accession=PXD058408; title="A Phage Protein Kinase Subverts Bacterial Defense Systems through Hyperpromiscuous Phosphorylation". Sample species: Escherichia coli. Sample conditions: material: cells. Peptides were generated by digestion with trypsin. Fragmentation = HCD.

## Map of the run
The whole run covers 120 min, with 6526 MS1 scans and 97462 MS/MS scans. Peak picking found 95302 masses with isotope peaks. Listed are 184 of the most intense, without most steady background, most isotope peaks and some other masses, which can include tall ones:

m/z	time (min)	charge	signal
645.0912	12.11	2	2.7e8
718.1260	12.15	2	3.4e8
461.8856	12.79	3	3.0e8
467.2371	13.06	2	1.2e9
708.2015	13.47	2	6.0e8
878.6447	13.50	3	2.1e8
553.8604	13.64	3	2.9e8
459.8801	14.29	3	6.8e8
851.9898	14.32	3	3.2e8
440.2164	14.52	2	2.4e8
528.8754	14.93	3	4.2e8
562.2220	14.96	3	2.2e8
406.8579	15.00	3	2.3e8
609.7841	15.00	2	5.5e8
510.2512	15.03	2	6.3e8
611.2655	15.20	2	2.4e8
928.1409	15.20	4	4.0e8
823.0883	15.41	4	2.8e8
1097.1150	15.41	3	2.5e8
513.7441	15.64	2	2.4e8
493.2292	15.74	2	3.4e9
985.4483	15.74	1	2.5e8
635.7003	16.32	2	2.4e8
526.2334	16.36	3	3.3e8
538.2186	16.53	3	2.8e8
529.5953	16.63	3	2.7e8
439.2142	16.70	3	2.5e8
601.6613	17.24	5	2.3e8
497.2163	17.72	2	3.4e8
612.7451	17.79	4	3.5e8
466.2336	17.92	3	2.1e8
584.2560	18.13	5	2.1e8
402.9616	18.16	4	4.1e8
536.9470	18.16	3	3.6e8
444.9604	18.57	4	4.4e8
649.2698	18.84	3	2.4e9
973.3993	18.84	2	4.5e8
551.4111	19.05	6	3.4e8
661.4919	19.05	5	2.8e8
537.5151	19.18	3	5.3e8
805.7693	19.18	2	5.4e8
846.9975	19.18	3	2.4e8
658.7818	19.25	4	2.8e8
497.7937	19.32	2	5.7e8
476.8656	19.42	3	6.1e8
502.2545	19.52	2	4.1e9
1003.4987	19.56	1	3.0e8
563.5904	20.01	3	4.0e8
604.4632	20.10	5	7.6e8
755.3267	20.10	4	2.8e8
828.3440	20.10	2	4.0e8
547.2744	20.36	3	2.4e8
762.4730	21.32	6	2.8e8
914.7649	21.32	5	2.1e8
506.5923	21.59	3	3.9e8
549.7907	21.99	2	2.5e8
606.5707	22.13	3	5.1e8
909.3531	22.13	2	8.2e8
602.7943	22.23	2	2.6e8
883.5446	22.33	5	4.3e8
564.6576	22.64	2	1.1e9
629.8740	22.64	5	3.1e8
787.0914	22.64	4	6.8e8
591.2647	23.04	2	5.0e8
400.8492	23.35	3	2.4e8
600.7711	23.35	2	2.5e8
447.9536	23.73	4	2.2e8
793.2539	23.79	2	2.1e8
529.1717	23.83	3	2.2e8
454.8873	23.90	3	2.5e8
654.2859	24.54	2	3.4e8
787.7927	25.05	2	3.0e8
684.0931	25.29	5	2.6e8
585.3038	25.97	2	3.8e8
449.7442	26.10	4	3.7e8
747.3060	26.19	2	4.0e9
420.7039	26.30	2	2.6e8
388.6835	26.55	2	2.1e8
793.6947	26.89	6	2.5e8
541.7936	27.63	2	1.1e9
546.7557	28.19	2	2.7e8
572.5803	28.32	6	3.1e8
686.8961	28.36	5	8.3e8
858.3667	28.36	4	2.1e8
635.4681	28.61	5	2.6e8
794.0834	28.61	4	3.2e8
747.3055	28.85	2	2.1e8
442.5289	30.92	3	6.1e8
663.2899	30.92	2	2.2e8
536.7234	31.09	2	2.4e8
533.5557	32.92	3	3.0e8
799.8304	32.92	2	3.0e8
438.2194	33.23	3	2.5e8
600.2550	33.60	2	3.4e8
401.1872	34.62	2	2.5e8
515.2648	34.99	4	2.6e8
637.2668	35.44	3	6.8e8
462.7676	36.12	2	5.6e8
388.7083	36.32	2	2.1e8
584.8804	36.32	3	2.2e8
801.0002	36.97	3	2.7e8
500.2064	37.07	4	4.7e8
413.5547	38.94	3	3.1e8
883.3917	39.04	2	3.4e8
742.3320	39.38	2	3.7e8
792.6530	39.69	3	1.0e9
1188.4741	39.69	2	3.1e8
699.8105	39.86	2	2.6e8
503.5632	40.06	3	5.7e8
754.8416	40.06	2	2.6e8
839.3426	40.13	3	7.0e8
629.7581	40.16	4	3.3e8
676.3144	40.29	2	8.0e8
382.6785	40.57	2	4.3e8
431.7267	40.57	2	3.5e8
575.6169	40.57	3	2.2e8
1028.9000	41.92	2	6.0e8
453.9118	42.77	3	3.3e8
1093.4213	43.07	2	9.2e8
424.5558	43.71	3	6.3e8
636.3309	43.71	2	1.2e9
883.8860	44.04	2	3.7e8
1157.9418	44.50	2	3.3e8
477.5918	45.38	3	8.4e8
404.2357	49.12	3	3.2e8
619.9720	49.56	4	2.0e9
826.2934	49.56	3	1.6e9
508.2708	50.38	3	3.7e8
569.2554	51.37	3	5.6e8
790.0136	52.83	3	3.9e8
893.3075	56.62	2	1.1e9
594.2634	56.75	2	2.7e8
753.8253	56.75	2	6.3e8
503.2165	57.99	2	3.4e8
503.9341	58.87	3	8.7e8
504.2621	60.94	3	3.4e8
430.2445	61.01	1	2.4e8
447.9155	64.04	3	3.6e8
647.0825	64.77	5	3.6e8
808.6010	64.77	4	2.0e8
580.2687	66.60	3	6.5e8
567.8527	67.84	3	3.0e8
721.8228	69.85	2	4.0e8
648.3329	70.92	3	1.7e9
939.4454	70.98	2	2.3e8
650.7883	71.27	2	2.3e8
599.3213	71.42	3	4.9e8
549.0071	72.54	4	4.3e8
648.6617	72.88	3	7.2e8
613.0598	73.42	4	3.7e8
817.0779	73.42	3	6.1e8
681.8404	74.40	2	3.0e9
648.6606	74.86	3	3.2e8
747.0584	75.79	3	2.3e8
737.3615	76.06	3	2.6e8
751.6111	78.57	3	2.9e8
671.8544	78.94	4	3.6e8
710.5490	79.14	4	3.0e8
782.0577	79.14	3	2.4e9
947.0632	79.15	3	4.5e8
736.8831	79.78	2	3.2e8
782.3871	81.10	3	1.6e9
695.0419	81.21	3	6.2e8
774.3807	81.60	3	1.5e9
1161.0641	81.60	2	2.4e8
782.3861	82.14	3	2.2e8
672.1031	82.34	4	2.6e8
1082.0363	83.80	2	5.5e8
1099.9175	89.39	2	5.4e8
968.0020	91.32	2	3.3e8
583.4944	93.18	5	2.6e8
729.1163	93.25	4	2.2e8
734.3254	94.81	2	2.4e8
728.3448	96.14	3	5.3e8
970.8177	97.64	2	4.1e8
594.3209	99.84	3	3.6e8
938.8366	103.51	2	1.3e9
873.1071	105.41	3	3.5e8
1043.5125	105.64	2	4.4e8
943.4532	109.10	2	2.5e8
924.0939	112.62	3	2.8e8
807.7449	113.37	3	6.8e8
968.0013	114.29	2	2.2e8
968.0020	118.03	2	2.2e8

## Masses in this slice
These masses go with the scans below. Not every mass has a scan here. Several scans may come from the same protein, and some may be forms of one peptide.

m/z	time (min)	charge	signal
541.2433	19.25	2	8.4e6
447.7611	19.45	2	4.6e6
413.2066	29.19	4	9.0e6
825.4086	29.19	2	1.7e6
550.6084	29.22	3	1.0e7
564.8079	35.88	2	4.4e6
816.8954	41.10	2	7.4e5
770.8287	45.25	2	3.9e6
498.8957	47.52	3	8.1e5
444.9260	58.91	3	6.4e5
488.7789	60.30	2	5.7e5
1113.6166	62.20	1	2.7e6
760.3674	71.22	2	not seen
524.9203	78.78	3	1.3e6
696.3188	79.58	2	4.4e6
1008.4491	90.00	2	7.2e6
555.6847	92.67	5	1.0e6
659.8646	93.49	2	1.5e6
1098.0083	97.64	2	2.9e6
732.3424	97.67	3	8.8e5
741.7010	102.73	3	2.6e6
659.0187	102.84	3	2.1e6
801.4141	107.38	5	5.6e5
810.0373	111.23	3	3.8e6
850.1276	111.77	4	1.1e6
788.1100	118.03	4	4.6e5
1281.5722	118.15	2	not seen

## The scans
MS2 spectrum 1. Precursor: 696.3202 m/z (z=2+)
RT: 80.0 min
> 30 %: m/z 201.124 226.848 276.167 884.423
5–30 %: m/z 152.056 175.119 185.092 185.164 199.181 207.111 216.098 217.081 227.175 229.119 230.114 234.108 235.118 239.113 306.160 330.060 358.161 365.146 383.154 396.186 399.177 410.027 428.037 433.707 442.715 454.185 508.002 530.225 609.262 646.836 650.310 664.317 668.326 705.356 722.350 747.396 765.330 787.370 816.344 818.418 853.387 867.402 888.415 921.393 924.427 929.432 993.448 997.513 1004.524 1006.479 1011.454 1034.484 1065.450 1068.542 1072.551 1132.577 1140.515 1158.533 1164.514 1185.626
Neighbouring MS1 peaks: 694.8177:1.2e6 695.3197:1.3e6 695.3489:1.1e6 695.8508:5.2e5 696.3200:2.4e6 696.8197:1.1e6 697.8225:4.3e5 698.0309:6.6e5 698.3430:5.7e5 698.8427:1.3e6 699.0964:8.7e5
Assigned peaks: 234.108 y2 +QS; 921.393 y9; 1034.484 y10 +L; 229.119 b2 +DL; 358.161 b3 +E; 722.350 b7; 853.387 b8 +M; 924.427 b9 +A; 1011.454 b10 +S; 1158.533 b11 +F; 216.098 y2-H2O; 217.081 y2-NH3; 993.448 b10-H2O; 1140.515 b11-H2O; 201.124 a2; 383.154 internal GGHM
Putative peptide: DLELGGHMASFQS
Confidence in the match: confident, 99%
Source protein: Pyruvate dehydrogenase E1 component (aceE, P0AFG9)

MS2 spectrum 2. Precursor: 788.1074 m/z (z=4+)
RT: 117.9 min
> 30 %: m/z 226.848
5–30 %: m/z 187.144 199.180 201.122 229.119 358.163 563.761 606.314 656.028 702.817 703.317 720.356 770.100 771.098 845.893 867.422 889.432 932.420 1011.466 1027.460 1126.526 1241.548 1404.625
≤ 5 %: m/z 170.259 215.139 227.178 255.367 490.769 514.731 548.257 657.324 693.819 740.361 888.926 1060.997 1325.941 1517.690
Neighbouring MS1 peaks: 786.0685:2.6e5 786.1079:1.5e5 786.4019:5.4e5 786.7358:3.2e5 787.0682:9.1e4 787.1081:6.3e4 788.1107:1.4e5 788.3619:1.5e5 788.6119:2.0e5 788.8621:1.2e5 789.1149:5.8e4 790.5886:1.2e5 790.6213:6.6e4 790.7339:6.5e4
Relative to scan 1, this peptide measures about 1757.77 Da heavier. The peaks in common include scan 1's b2, b3 and b10.
Assigned peaks: 606.314 y4; 720.356 y5 +N; 867.422 y6 +F; 1027.460 y7 +C[+57.0215]; 1126.526 y8 +V; 563.761 y8++; 1241.548 y9 +D; 1404.625 y10 +Y; 702.817 y10++; 1517.690 y11 +I; 888.926 y14++ +SAT; 932.420 y15++ +S; 229.119 b2 +DL; 358.163 b3 +E; 1011.466 b10; 693.819 y10-H2O++; 1060.997 y17-H2O++; 201.122 a2; 187.144 internal TI-CO; 215.139 internal TI; 703.317 y10++ M+1; 889.432 y14++ M+1
Putative peptide: DLELGGHMASFQSSATIYDVC[+57.0215]FNHFFR
Confidence in the match: fairly confident, 90%
Source protein: Pyruvate dehydrogenase E1 component (aceE, P0AFG9)

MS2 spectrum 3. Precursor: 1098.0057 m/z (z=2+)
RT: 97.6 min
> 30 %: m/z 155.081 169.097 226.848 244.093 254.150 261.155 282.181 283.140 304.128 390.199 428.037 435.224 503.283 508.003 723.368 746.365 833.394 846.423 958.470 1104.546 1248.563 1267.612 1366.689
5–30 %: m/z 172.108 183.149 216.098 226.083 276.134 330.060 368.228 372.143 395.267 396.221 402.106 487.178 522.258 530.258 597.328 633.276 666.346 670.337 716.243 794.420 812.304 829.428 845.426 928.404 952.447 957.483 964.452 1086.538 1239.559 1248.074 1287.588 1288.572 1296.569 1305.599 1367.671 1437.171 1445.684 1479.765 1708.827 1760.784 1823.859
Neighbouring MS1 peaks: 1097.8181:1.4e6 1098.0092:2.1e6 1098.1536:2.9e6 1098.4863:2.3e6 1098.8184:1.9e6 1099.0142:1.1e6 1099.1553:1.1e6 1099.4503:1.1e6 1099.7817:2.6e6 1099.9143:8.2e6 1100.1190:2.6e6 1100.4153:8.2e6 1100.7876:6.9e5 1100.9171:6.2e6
Assigned peaks: 435.224 y4; 522.258 y5 +S; 829.428 y8 +GHI; 957.483 y9 +Q; 1104.546 y10 +F; 1267.612 y11 +Y; 1366.689 y12 +V; 1479.765 y13 +L; 1708.827 y16 +GGD; 1823.859 y17 +D; 244.093 b2 +NE; 487.178 b4 +QD; 716.243 b7 +GGD; 928.404 b9 +LV; 1760.784 b16; 1086.538 y10-H2O; 226.083 b2-H2O; 812.304 b8-NH3; 216.098 a2; 254.150 internal PGV
Putative peptide: NEQDGGDLVYFQGHISPGVY
Confidence in the match: confident, 99%
Source protein: Pyruvate dehydrogenase E1 component (aceE, P0AFG9)

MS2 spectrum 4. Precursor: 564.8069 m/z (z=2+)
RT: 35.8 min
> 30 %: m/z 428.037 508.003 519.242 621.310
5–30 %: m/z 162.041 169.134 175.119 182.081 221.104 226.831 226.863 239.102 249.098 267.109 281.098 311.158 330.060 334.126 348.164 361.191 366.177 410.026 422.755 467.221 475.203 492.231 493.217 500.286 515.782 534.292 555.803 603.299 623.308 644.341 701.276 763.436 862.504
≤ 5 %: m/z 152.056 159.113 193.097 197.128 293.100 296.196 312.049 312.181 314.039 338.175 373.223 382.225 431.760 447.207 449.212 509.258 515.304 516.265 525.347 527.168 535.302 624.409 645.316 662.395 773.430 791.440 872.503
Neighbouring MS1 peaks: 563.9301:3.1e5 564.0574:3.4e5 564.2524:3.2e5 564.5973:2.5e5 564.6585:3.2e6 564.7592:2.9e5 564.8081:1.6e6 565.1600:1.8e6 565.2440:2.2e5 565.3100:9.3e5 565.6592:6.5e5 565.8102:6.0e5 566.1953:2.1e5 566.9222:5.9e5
Assigned peaks: 182.081 y1 +Y; 239.102 y2 +G; 338.175 y3 +V; 534.292 y5 +PV; 662.395 y6 +K; 763.436 y7 +T; 382.225 y7++; 862.504 y8 +V; 431.760 y8++; 500.286 y9++ +H; 267.109 b2 +EH; 366.177 b3 +V; 467.221 b4 +T; 791.440 b7 +KPV; 422.755 y8-H2O++; 249.098 b2-H2O; 348.164 b3-H2O; 449.212 b4-H2O; 773.430 b7-H2O; 872.503 b8-H2O; 555.803 precursor-H2O++; 296.196 internal PVV
Putative peptide: EHVTKPVVGY
Confidence in the match: confident, 99%
Source protein: Succinate--CoA ligase [ADP-forming] subunit alpha (sucD, P0AGF1)

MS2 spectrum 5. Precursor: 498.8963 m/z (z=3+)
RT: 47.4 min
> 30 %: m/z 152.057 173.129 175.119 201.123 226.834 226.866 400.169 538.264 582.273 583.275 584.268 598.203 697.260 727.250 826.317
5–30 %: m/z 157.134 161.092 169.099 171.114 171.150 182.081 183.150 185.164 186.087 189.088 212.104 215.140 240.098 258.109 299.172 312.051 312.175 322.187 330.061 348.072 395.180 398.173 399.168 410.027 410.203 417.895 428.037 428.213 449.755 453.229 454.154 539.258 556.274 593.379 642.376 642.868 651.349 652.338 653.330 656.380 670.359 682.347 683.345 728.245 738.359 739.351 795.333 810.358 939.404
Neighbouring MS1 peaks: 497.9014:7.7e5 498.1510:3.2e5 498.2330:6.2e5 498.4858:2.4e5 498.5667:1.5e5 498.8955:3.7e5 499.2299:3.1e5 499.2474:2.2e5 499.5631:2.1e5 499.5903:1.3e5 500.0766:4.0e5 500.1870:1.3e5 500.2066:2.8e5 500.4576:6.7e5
Assigned peaks: 175.119 y1 +R; 727.250 y4 +GC[+305.0682]S; 826.317 y5 +V; 939.404 y6 +I; 258.109 b2 +QE; 428.213 b4 +IG; 556.274 b5 +Q; 240.098 b2-H2O; 410.203 b4-H2O; 538.264 b5-H2O; 651.349 b6-H2O; 652.338 b6-NH3; 299.172 internal IGQ
Putative peptide: QEIGQIVGC[+305.0682]SR
Confidence in the match: fairly confident, 85%
Source protein: cAMP-activated global transcriptional regulator CRP (crp, P0ACK0)

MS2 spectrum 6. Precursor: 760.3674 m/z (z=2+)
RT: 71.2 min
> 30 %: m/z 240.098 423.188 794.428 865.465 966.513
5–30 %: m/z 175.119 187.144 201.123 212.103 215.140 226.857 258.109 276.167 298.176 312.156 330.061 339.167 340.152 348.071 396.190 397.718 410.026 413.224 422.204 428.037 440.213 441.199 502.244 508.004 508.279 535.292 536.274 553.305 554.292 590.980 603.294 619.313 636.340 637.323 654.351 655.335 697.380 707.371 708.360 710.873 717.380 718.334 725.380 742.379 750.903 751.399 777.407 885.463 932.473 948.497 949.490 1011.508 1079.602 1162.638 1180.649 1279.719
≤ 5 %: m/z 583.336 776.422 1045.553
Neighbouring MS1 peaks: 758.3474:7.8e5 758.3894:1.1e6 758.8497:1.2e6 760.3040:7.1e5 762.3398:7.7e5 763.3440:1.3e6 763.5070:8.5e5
Assigned peaks: 175.119 y1 +R; 718.334 y6; 932.473 y8 +TL; 1045.553 y9 +L
Putative peptide: NTDGSLTLELEDGR
Confidence in the match: fairly confident, 90%
Source protein: Glutathione reductase (gor, P06715)

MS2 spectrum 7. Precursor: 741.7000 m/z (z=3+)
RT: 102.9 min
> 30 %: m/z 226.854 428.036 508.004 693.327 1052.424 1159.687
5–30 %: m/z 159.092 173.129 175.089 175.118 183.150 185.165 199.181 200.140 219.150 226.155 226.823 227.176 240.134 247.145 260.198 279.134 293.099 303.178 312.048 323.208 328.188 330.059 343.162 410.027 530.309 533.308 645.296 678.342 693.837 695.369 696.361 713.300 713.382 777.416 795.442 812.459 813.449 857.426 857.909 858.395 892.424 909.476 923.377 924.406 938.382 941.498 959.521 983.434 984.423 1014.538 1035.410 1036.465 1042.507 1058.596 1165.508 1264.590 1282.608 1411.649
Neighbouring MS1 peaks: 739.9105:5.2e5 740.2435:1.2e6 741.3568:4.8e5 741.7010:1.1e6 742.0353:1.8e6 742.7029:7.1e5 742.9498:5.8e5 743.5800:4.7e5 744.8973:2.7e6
Assigned peaks: 175.118 y1 +R; 303.178 y2 +Q; 530.309 y4 +NL; 938.382 y5 +C[+305.0682]; 1052.424 y6 +N; 1165.508 y7 +I; 1264.590 y8 +V; 1411.649 y9 +F; 713.382 b6; 812.459 b7 +V; 959.521 b8 +F; 1058.596 b9 +V; 1035.410 y6-NH3; 240.134 b2-H2O; 695.369 b6-H2O; 696.361 b6-NH3; 941.498 b8-H2O; 343.162 internal LDN
Putative peptide: EKLDNLVFVINC[+305.0682]NLQR
Confidence in the match: fairly confident, 90%
Source protein: Pyruvate dehydrogenase E1 component (aceE, P0AFG9)

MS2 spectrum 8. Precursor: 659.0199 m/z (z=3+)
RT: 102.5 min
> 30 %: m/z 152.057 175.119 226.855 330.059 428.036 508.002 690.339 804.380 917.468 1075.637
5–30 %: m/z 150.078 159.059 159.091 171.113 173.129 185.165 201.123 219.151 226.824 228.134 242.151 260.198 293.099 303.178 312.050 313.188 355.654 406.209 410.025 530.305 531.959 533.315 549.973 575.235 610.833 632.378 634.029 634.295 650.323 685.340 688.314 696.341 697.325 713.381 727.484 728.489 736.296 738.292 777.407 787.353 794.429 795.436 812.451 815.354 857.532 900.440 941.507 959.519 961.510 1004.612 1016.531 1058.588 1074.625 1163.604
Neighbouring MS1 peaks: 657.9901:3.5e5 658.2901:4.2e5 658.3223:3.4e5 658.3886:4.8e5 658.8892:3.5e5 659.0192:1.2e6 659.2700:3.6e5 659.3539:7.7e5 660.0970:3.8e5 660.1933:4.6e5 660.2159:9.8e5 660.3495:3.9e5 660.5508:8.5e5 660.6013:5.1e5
Against scan 7, this peptide measures about 248.04 Da lighter. Shared peaks include scan 7's b6, b7, b8, b9, y1, y2 and y4. Moved by the same mass: that scan's y5 to 690.339, y6 to 804.380, y7 to 917.468, y8 to 1016.531, y9 to 1163.604.
Assigned peaks: 175.119 y1 +R; 303.178 y2 +Q; 530.305 y4 +NL; 690.339 y5 +C[+57.0215]; 804.380 y6 +N; 917.468 y7 +I; 1016.531 y8 +V; 1163.604 y9 +F; 713.381 b6; 812.451 b7 +V; 959.519 b8 +F; 1058.588 b9 +V; 787.353 y6-NH3; 900.440 y7-NH3; 941.507 b8-H2O
Putative peptide: EKLDNLVFVINC[+57.0215]NLQR
Confidence in the match: confident, 99%
Source protein: Pyruvate dehydrogenase E1 component (aceE, P0AFG9)

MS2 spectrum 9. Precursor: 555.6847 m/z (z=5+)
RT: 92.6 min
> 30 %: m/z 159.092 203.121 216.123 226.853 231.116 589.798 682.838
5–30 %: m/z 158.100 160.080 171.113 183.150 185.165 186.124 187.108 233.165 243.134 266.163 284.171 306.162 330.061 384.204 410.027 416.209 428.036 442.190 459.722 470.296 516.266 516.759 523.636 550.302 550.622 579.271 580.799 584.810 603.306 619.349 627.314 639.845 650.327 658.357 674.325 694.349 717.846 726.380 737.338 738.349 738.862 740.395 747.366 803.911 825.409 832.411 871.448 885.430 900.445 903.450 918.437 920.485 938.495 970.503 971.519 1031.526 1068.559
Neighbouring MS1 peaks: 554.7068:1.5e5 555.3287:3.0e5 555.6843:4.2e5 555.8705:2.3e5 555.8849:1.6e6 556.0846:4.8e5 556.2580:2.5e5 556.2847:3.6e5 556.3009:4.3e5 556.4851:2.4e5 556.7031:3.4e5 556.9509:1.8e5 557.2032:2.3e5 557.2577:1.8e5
Assigned peaks: 284.171 y2 +HK; 694.349 y5 +C[+57.0215]HI; 416.209 y6++ +H; 918.437 y7 +S; 459.722 y7++; 1031.526 y8 +L; 516.266 y8++; 589.798 y9++ +F; 682.838 y10++ +W; 747.366 y11++ +E; 803.911 y12++ +L; 674.325 y16+++; 231.116 b2 +MV; 970.503 b9; 584.810 b11++ +PT; 266.163 y2-H2O; 580.799 y9-H2O++; 738.349 y11-H2O++; 920.485 b16-NH3++; 203.121 a2; 171.113 internal LG; 186.124 internal GK; 243.134 internal LE; 627.314 internal PTLEW; 159.092 imm(W)
Putative peptide: MVLGKPQTDPTLEWFLSHC[+57.0215]HIHK
Confidence in the match: confident, 99%
Source protein: cAMP-activated global transcriptional regulator CRP (crp, P0ACK0)

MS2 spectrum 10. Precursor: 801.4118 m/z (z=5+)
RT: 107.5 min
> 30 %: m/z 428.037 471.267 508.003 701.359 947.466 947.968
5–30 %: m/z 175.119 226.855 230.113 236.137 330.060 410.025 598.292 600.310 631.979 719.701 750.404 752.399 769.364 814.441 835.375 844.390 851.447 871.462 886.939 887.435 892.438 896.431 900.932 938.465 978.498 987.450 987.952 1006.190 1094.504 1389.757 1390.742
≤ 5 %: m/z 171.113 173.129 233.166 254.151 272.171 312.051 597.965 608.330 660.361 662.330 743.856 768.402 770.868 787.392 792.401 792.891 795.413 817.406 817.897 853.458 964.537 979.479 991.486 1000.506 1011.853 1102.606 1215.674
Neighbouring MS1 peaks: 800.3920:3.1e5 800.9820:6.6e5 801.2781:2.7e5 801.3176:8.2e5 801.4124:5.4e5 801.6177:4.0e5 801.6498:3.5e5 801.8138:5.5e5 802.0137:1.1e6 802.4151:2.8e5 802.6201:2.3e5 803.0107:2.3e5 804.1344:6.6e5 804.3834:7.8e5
Assigned peaks: 175.119 y1 +R; 471.267 y4 +PQA; 236.137 y4++; 600.310 y5 +E; 701.359 y6 +T; 814.441 y7 +L; 871.462 y8 +G; 1215.674 y23++; 662.330 b11++; 743.856 b12++ +Y; 844.390 b14++ +SN; 900.932 b15++ +I; 1011.853 b27+++; 853.458 y8-H2O; 835.375 b14-H2O++; 233.166 a2
Putative peptide: LFNNKPDEHLDYSNIPTVVFSHPPIGTVGLTEPQAR
Confidence in the match: fairly confident, 90%
Source protein: Glutathione reductase (gor, P06715)

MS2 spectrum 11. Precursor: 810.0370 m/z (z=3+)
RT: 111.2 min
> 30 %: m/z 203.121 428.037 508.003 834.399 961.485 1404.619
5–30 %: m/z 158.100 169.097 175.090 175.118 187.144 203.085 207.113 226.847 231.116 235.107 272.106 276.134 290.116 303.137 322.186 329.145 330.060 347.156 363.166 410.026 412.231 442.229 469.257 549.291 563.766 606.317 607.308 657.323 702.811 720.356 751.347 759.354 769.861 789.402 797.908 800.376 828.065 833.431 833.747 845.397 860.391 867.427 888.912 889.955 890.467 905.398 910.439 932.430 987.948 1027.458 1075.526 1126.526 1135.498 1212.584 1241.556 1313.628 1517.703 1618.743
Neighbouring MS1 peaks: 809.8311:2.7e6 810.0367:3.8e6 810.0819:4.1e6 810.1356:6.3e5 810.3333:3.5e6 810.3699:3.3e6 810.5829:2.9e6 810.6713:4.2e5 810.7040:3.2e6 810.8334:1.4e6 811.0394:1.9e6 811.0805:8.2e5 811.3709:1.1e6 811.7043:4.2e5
Against scan 2, the neutral mass is about 721.31 Da lighter. Shared peaks include that scan's y8, y8++, y9, y10, y10++, y11, y14++ and y15++.
Assigned peaks: 175.118 y1 +R; 322.186 y2 +F; 469.257 y3 +F; 606.317 y4 +H; 720.356 y5 +N; 867.427 y6 +F; 1027.458 y7 +C[+57.0215]; 1126.526 y8 +V; 563.766 y8++; 1241.556 y9 +D; 1404.619 y10 +Y; 702.811 y10++; 1517.703 y11 +I; 759.354 y11++; 1618.743 y12 +T; 845.397 y13++ +A; 888.912 y14++ +S; 932.430 y15++ +S; 203.085 b2 +MA; 290.116 b3 +S; 987.948 y16-NH3++; 272.106 b3-H2O; 175.090 a2; 347.156 internal SSAT; 363.166 internal SFQ
Putative peptide: MASFQSSATIYDVC[+57.0215]FNHFFR
Confidence in the match: confident, 99%
Source protein: Pyruvate dehydrogenase E1 component (aceE, P0AFG9)

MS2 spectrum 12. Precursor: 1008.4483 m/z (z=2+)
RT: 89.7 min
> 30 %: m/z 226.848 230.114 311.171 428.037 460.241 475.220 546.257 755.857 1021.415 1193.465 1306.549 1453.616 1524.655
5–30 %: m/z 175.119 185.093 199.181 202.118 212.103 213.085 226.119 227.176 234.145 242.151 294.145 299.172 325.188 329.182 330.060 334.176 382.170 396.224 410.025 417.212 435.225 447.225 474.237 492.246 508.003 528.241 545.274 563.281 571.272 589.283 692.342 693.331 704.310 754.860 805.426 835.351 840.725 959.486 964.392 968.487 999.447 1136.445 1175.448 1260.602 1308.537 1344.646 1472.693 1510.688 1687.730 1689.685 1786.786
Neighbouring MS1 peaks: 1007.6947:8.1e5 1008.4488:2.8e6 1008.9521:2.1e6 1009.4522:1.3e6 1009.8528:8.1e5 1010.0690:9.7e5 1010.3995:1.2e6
Assigned peaks: 234.145 y2 +SK; 460.241 y4 +PE; 589.283 y5 +E; 704.310 y6 +D; 835.351 y7 +M; 964.392 y8 +E; 1021.415 y9 +G; 1136.445 y10 +D; 1193.465 y11 +G; 1306.549 y12 +L; 1453.616 y13 +F; 1524.655 y14 +A; 1687.730 y15 +Y; 1786.786 y16 +V; 230.114 b2 +QT; 329.182 b3 +V; 492.246 b4 +Y; 563.281 b5 +A; 571.272 y5-H2O; 1175.448 y11-H2O; 212.103 b2-H2O; 213.085 b2-NH3; 311.171 b3-H2O; 474.237 b4-H2O; 475.220 b4-NH3; 545.274 b5-H2O; 546.257 b5-NH3; 692.342 b6-H2O; 693.331 b6-NH3; 805.426 b7-H2O; 202.118 a2; 999.447 precursor-H2O++; 334.176 internal VYA; 435.225 internal TVYA
Putative peptide: QTVYAFLGDGEMDEPESK
Confidence in the match: confident, 99%
Source protein: Pyruvate dehydrogenase E1 component (aceE, P0AFG9)

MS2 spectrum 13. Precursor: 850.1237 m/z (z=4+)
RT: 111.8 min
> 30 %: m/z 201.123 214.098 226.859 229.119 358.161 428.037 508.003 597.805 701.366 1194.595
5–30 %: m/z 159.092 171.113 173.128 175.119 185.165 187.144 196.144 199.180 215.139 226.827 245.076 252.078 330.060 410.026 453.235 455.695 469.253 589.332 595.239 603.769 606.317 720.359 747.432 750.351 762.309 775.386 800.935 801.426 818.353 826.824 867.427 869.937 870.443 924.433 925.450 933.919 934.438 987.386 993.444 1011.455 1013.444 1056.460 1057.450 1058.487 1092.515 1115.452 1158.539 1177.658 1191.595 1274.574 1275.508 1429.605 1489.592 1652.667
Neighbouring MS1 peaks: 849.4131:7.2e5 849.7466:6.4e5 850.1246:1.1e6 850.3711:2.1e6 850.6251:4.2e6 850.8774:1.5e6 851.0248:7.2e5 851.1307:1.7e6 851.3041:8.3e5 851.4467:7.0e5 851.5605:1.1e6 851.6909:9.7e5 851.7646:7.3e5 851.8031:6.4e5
Compared with scan 2, the neutral mass is about 248.07 Da heavier. The peaks in common include scan 2's b2, b3, b10, y4, y5 and y6. Moved by the same mass, divided by the ion's charge: that scan's y7 to 1275.508, y9 to 1489.592, y10 to 1652.667, y15++ to 1056.460.
Assigned peaks: 175.119 y1 +R; 469.253 y3 +FF; 606.317 y4 +H; 720.359 y5 +N; 867.427 y6 +F; 1275.508 y7 +C[+305.0682]; 1489.592 y9 +DV; 1652.667 y10 +Y; 826.824 y10++; 1056.460 y15++; 229.119 b2 +DL; 358.161 b3 +E; 924.433 b9; 1011.455 b10 +S; 1158.539 b11 +F; 453.235 b4-H2O; 993.444 b10-H2O; 201.123 a2
Putative peptide: DLELGGHMASFQSSATIYDVC[+305.0682]FNHFFR
Confidence in the match: fairly confident, 90%
Source protein: Pyruvate dehydrogenase E1 component (aceE, P0AFG9)

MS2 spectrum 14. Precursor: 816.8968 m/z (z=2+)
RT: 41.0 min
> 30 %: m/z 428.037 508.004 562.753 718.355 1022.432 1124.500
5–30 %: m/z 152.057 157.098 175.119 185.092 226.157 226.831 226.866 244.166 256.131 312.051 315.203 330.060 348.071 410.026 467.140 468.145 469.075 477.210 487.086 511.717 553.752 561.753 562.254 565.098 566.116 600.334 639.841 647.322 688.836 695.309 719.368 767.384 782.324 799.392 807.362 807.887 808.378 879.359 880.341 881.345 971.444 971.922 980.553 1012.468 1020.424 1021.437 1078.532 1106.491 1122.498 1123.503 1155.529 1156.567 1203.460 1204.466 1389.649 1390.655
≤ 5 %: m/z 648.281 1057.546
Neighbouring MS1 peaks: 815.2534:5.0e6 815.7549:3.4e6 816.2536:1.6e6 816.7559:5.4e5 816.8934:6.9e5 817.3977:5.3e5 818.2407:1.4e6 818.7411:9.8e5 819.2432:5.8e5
Assigned peaks: 244.166 y2 +PK; 1156.567 y11; 647.322 y12++ +H; 477.210 b4; 648.281 b6 +GN; 1155.529 b11; 695.309 b13++ +PH; 226.157 y2-H2O; 807.887 precursor-H2O++; 808.378 precursor-NH3++
Putative peptide: [-17.0265]-QEVHGNGLSSYPHPK
Confidence in the match: fairly confident, 90%
Source protein: Pyruvate dehydrogenase E1 component (aceE, P0AFG9)

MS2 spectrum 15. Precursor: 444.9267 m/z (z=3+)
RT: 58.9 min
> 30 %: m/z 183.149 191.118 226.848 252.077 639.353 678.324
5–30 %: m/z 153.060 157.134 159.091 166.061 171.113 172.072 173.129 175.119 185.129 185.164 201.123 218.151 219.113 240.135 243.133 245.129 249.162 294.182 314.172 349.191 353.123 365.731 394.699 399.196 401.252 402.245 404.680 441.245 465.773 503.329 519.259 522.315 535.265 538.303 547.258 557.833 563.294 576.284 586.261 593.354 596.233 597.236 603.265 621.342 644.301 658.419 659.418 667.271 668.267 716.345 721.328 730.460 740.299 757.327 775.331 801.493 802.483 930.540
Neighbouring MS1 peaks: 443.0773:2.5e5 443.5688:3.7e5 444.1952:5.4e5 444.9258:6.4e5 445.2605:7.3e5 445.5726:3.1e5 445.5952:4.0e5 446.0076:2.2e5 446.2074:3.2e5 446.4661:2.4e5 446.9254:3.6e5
Assigned peaks: 175.119 y1 +R; 503.329 y4 +KTV; 659.418 y6 +GV; 730.460 y7 +A; 365.731 y7++; 801.493 y8 +A; 401.252 y8++; 930.540 y9 +E; 465.773 y9++; 522.315 y10++ +L; 557.833 y11++ +A; 593.354 y12++ +A; 219.113 b2 +FA; 191.118 a2; 314.172 internal ALE
Putative peptide: FAALEAAGVKTVR
Confidence in the match: confident, 99%
Source protein: Succinate--CoA ligase [ADP-forming] subunit alpha (sucD, P0AGF1)

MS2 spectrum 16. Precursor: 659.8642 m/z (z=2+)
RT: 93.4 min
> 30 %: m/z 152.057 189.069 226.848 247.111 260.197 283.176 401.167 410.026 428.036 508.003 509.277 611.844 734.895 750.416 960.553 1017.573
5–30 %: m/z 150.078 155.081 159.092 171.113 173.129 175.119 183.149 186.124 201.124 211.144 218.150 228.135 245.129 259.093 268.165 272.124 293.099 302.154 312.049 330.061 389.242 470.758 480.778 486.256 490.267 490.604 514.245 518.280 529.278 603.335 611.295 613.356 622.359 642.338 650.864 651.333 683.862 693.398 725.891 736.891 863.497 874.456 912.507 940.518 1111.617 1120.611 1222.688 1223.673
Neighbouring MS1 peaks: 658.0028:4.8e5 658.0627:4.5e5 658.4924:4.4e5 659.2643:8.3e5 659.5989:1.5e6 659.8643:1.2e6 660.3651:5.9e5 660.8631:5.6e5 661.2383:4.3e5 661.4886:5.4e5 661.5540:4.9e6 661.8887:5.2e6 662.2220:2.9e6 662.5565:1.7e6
Assigned peaks: 218.150 y2 +AK; 509.277 y4 +YQ; 622.359 y5 +I; 693.398 y6 +A; 750.416 y7 +G; 863.497 y8 +I; 960.553 y9 +P; 480.778 y9++; 1017.573 y10 +G; 189.069 b2 +MG; 302.154 b3 +L; 201.124 y2-NH3; 650.864 precursor-H2O++; 228.135 internal GLG; 268.165 internal LGP
Putative peptide: MGLGPIGAIYQAK
Confidence in the match: confident, 99%
Source protein: Pyruvate dehydrogenase E1 component (aceE, P0AFG9)

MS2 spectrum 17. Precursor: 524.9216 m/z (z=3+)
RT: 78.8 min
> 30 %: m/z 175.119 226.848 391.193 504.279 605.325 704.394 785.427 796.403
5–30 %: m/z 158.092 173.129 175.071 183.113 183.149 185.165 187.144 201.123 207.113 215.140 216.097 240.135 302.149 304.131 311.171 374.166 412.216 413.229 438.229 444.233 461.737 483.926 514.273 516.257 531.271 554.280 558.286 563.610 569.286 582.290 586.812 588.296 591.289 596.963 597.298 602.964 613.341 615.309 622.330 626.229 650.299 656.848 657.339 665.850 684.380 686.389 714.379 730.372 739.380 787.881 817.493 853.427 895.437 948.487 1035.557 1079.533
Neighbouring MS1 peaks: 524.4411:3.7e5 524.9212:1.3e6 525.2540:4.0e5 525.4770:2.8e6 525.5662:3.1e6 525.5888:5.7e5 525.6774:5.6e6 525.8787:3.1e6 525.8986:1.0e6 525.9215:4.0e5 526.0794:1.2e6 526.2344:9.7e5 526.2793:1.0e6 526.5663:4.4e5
Assigned peaks: 175.119 y1 +R; 413.229 y3 +TH; 207.113 y3++; 514.273 y4 +T; 613.341 y5 +V; 684.380 y6 +A; 785.427 y7 +T; 948.487 y8 +Y; 1079.533 y9 +M; 175.071 b2 +SS; 158.092 y1-NH3; 304.131 b3-H2O
Putative peptide: SSFTAMYTAVTTHR
Confidence in the match: confident, 99%
Source protein: Glutathione reductase (gor, P06715)

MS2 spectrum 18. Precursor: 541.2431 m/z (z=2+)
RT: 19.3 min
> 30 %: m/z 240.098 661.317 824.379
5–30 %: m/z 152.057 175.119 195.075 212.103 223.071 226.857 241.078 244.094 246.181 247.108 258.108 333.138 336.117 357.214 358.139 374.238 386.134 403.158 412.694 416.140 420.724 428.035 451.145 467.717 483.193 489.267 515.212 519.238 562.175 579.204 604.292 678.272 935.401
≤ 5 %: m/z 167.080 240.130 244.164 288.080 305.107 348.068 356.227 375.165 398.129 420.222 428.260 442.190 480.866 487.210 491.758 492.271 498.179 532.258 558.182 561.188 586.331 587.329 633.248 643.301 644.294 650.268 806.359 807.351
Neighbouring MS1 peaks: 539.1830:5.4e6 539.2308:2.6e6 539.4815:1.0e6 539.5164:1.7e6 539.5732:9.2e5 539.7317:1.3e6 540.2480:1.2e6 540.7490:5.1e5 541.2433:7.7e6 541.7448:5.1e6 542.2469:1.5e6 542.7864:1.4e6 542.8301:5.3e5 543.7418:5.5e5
Assigned peaks: 246.181 y2 +VK; 374.238 y3 +Q; 489.267 y4 +D; 604.292 y5 +D; 661.317 y6 +G; 824.379 y7 +Y; 412.694 y7++; 258.108 b2 +EQ; 356.227 y3-H2O; 357.214 y3-NH3; 643.301 y6-H2O; 644.294 y6-NH3; 806.359 y7-H2O; 807.351 y7-NH3; 935.401 y8-NH3; 467.717 y8-H2O++; 240.098 b2-H2O; 241.078 b2-NH3; 403.158 b3-H2O; 244.094 internal DQ; 288.080 internal GDD; 336.117 internal YGD; 416.140 internal GDDQ; 451.145 internal YGDD
Putative peptide: EQYGDDQVK
Confidence in the match: confident, 99%
Source protein: Glutathione reductase (gor, P06715)

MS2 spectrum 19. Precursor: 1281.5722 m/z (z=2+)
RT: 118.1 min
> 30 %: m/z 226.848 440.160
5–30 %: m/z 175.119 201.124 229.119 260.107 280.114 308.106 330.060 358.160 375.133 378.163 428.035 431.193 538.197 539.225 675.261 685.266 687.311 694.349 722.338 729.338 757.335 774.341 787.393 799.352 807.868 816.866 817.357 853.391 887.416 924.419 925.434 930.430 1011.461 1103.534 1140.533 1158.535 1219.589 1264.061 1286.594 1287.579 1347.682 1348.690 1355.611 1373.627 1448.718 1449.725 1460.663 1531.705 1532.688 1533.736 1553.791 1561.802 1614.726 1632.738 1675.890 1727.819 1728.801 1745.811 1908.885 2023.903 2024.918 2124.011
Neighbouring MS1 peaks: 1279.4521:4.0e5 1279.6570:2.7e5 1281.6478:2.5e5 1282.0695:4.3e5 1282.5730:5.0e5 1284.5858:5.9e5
Relative to scan 2, this peptide measures about 587.27 Da lighter. The peaks in common include scan 2's b2, b3 and b10.
Assigned peaks: 440.160 y3 +C[+57.0215]FN; 539.225 y4 +V; 229.119 b2 +DL; 358.160 b3 +E; 722.338 b7; 853.391 b8 +M; 924.419 b9 +A; 1011.461 b10 +S; 1158.535 b11 +F; 1286.594 b12 +Q; 1373.627 b13 +S; 687.311 b13++; 1460.663 b14 +S; 1531.705 b15 +A; 1632.738 b16 +T; 816.866 b16++; 1745.811 b17 +I; 1908.885 b18 +Y; 2023.903 b19 +D; 1140.533 b11-H2O; 1355.611 b13-H2O; 757.335 b15-H2O++; 1614.726 b16-H2O; 807.868 b16-H2O++; 1727.819 b17-H2O; 1728.801 b17-NH3; 201.124 a2; 694.349 a7; 260.107 internal VC[+57.0215]; 280.114 internal C[+57.0215]F-CO; 308.106 internal C[+57.0215]F; 375.133 internal DVC[+57.0215]; 538.197 internal YDVC[+57.0215]; 2024.918 b19 M+1
Putative peptide: DLELGGHMASFQSSATIYDVC[+57.0215]FN
Confidence in the match: confident, 99%
Source protein: Pyruvate dehydrogenase E1 component (aceE, P0AFG9)

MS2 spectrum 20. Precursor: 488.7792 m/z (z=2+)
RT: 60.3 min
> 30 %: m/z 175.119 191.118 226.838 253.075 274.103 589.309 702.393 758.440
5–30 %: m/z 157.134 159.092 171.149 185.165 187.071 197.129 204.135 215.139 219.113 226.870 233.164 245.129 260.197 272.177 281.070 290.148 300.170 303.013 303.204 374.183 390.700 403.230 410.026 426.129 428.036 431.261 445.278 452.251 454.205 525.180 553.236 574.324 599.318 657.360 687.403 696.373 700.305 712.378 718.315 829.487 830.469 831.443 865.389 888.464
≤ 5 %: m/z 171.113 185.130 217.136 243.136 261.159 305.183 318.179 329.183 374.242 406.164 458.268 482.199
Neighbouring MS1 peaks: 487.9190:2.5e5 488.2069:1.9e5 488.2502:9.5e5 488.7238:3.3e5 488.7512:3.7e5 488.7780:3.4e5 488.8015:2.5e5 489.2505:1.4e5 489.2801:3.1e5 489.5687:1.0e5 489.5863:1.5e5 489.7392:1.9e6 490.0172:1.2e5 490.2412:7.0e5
Compared with scan 15, the neutral mass is about 356.21 Da lighter. The peaks in common include scan 15's b2. Moved by the same mass: that scan's y6 to 303.204 (y3 here), y7 to 374.242 (y4 here), y8 to 445.278 (y5 here), y9 to 574.324 (y6 here).
Assigned peaks: 303.204 y3 +GVK; 374.242 y4 +A; 445.278 y5 +A; 574.324 y6 +E; 687.403 y7 +L; 758.440 y8 +A; 829.487 y9 +A; 219.113 b2 +FA; 290.148 b3 +A; 403.230 b4 +L; 191.118 a2
Putative peptide: FAALEAAGVK
Confidence in the match: confident, 99%
Source protein: Succinate--CoA ligase [ADP-forming] subunit alpha (sucD, P0AGF1)

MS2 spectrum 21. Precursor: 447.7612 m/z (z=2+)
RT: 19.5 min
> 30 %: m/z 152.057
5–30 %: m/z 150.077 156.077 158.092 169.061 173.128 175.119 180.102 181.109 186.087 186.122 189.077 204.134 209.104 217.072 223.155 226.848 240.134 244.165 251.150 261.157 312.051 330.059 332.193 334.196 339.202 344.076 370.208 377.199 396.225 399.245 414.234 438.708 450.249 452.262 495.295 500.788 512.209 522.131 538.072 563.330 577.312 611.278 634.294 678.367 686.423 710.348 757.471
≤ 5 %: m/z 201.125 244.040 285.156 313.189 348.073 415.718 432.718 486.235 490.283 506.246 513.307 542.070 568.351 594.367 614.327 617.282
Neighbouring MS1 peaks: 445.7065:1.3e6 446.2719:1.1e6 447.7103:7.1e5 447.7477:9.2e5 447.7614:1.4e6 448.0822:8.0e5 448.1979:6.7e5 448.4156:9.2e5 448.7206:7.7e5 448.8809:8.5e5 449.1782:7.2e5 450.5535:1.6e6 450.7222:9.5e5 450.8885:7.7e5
Assigned peaks: 204.134 y2 +GK; 261.157 y3 +G; 332.193 y4 +A; 686.423 y8; 757.471 y9 +A; 209.104 b2 +HA; 450.249 b5 +GAI; 563.330 b6 +I; 186.122 y2-H2O; 181.109 a2
Putative peptide: HAGAIIAGGK
Confidence in the match: fairly confident, 85%
Source protein: Succinate--CoA ligase [ADP-forming] subunit alpha (sucD, P0AGF1)

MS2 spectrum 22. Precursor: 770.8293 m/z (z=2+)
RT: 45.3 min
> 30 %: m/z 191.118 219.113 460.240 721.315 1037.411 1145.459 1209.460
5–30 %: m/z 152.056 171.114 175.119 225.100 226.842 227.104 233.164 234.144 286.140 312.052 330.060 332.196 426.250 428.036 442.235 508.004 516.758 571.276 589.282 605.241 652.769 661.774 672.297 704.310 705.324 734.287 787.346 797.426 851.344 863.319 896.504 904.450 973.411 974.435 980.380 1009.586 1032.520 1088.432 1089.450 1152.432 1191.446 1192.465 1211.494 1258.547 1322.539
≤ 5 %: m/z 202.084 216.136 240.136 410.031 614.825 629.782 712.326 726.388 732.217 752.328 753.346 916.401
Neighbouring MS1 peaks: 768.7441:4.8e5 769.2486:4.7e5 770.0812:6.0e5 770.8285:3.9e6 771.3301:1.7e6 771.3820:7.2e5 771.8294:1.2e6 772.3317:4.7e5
Against scan 12, the neutral mass is about 475.24 Da lighter. The peaks in common include scan 12's y2, y4, y5 and y6.
Assigned peaks: 234.144 y2 +SK; 460.240 y4 +PE; 589.282 y5 +E; 704.310 y6 +D; 851.344 y7 +M[+15.9949]; 980.380 y8 +E; 1037.411 y9 +G; 1152.432 y10 +D; 1209.460 y11 +G; 1322.539 y12 +L; 661.774 y12++; 219.113 b2 +AF; 332.196 b3 +L; 216.136 y2-H2O; 571.276 y5-H2O; 787.346 y7-CH4SO; 973.411 y9-CH4SO; 1088.432 y10-CH4SO; 1145.459 y11-CH4SO; 1191.446 y11-H2O; 1258.547 y12-CH4SO; 652.769 y12-H2O++; 672.297 b7-H2O; 191.118 a2; 171.114 internal LG; 227.104 internal EP; 286.140 internal LGD
Putative peptide: AFLGDGEM[+15.9949]DEPESK
Confidence in the match: confident, 99%
Source protein: Pyruvate dehydrogenase E1 component (aceE, P0AFG9)

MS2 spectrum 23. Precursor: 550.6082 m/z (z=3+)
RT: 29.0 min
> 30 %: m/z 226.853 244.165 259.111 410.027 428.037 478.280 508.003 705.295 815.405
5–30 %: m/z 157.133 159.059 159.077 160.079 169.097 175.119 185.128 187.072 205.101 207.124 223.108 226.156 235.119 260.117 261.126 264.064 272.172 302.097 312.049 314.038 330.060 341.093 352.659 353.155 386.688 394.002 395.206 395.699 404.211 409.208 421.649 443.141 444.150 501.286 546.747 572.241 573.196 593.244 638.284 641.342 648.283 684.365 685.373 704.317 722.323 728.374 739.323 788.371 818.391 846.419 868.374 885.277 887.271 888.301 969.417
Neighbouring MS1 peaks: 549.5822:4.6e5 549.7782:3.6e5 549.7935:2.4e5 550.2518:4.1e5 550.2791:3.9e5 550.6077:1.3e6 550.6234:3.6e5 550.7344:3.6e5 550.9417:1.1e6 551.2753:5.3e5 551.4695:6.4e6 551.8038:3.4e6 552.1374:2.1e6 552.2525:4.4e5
Assigned peaks: 244.165 y2 +PK; 478.280 y4 +PH; 641.342 y5 +Y; 728.374 y6 +S; 815.405 y7 +S; 722.323 b7; 226.156 y2-H2O; 704.317 b7-H2O; 705.295 b7-NH3; 352.659 b7-H2O++; 353.155 b7-NH3++
Putative peptide: QEVHGNGLSSYPHPK
Confidence in the match: fairly confident, 90%
Source protein: Pyruvate dehydrogenase E1 component (aceE, P0AFG9)

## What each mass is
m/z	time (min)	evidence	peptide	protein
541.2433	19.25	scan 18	EQYGDDQVK	gor
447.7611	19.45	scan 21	HAGAIIAGGK	sucD
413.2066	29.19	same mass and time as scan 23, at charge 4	QEVHGNGLSSYPHPK	aceE
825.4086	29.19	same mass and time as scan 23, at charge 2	QEVHGNGLSSYPHPK	aceE
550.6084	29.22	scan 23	QEVHGNGLSSYPHPK	aceE
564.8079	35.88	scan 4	EHVTKPVVGY	sucD
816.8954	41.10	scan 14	[-17.0265]-QEVHGNGLSSYPHPK	aceE
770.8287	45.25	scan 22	AFLGDGEM[+15.9949]DEPESK	aceE
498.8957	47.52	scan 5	QEIGQIVGC[+305.0682]SR	crp
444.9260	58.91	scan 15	FAALEAAGVKTVR	sucD
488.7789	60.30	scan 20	FAALEAAGVK	sucD
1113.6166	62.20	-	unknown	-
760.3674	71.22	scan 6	NTDGSLTLELEDGR	gor
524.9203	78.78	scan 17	SSFTAMYTAVTTHR	gor
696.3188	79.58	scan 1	DLELGGHMASFQS	aceE
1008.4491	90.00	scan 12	QTVYAFLGDGEMDEPESK	aceE
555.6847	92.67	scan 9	MVLGKPQTDPTLEWFLSHC[+57.0215]HIHK	crp
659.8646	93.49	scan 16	MGLGPIGAIYQAK	aceE
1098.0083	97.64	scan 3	NEQDGGDLVYFQGHISPGVY	aceE
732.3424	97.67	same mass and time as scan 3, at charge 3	NEQDGGDLVYFQGHISPGVY	aceE
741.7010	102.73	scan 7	EKLDNLVFVINC[+305.0682]NLQR	aceE
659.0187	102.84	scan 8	EKLDNLVFVINC[+57.0215]NLQR	aceE
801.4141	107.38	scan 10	LFNNKPDEHLDYSNIPTVVFSHPPIGTVGLTEPQAR	gor
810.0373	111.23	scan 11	MASFQSSATIYDVC[+57.0215]FNHFFR	aceE
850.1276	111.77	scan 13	DLELGGHMASFQSSATIYDVC[+305.0682]FNHFFR	aceE
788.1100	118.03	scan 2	DLELGGHMASFQSSATIYDVC[+57.0215]FNHFFR	aceE
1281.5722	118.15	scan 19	DLELGGHMASFQSSATIYDVC[+57.0215]FN	aceE

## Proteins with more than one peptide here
- Scans 1, 2, 3, 7, 8, 11, 12, 13, 14, 16, 19, 22 and 23: 10 peptides of Pyruvate dehydrogenase E1 component (aceE, P0AFG9). These scans cover residues 101-127, 130-149, 168-182, 195-207, 223-240 and 249-264 of its 887 residues.
- Scans 4, 15, 20 and 21: 4 peptides of Succinate--CoA ligase [ADP-forming] subunit alpha (sucD, P0AGF1). These scans cover residues 224-233, 247-256 and 263-275 of its 289 residues.
- Scans 5 and 9: 2 peptides of cAMP-activated global transcriptional regulator CRP (crp, P0ACK0). These scans cover residues 1-23 and 171-181 of its 210 residues.
- Scans 6, 10, 17 and 18: 4 peptides of Glutathione reductase (gor, P06715). These scans cover residues 237-250, 325-369 and 373-386 of its 450 residues.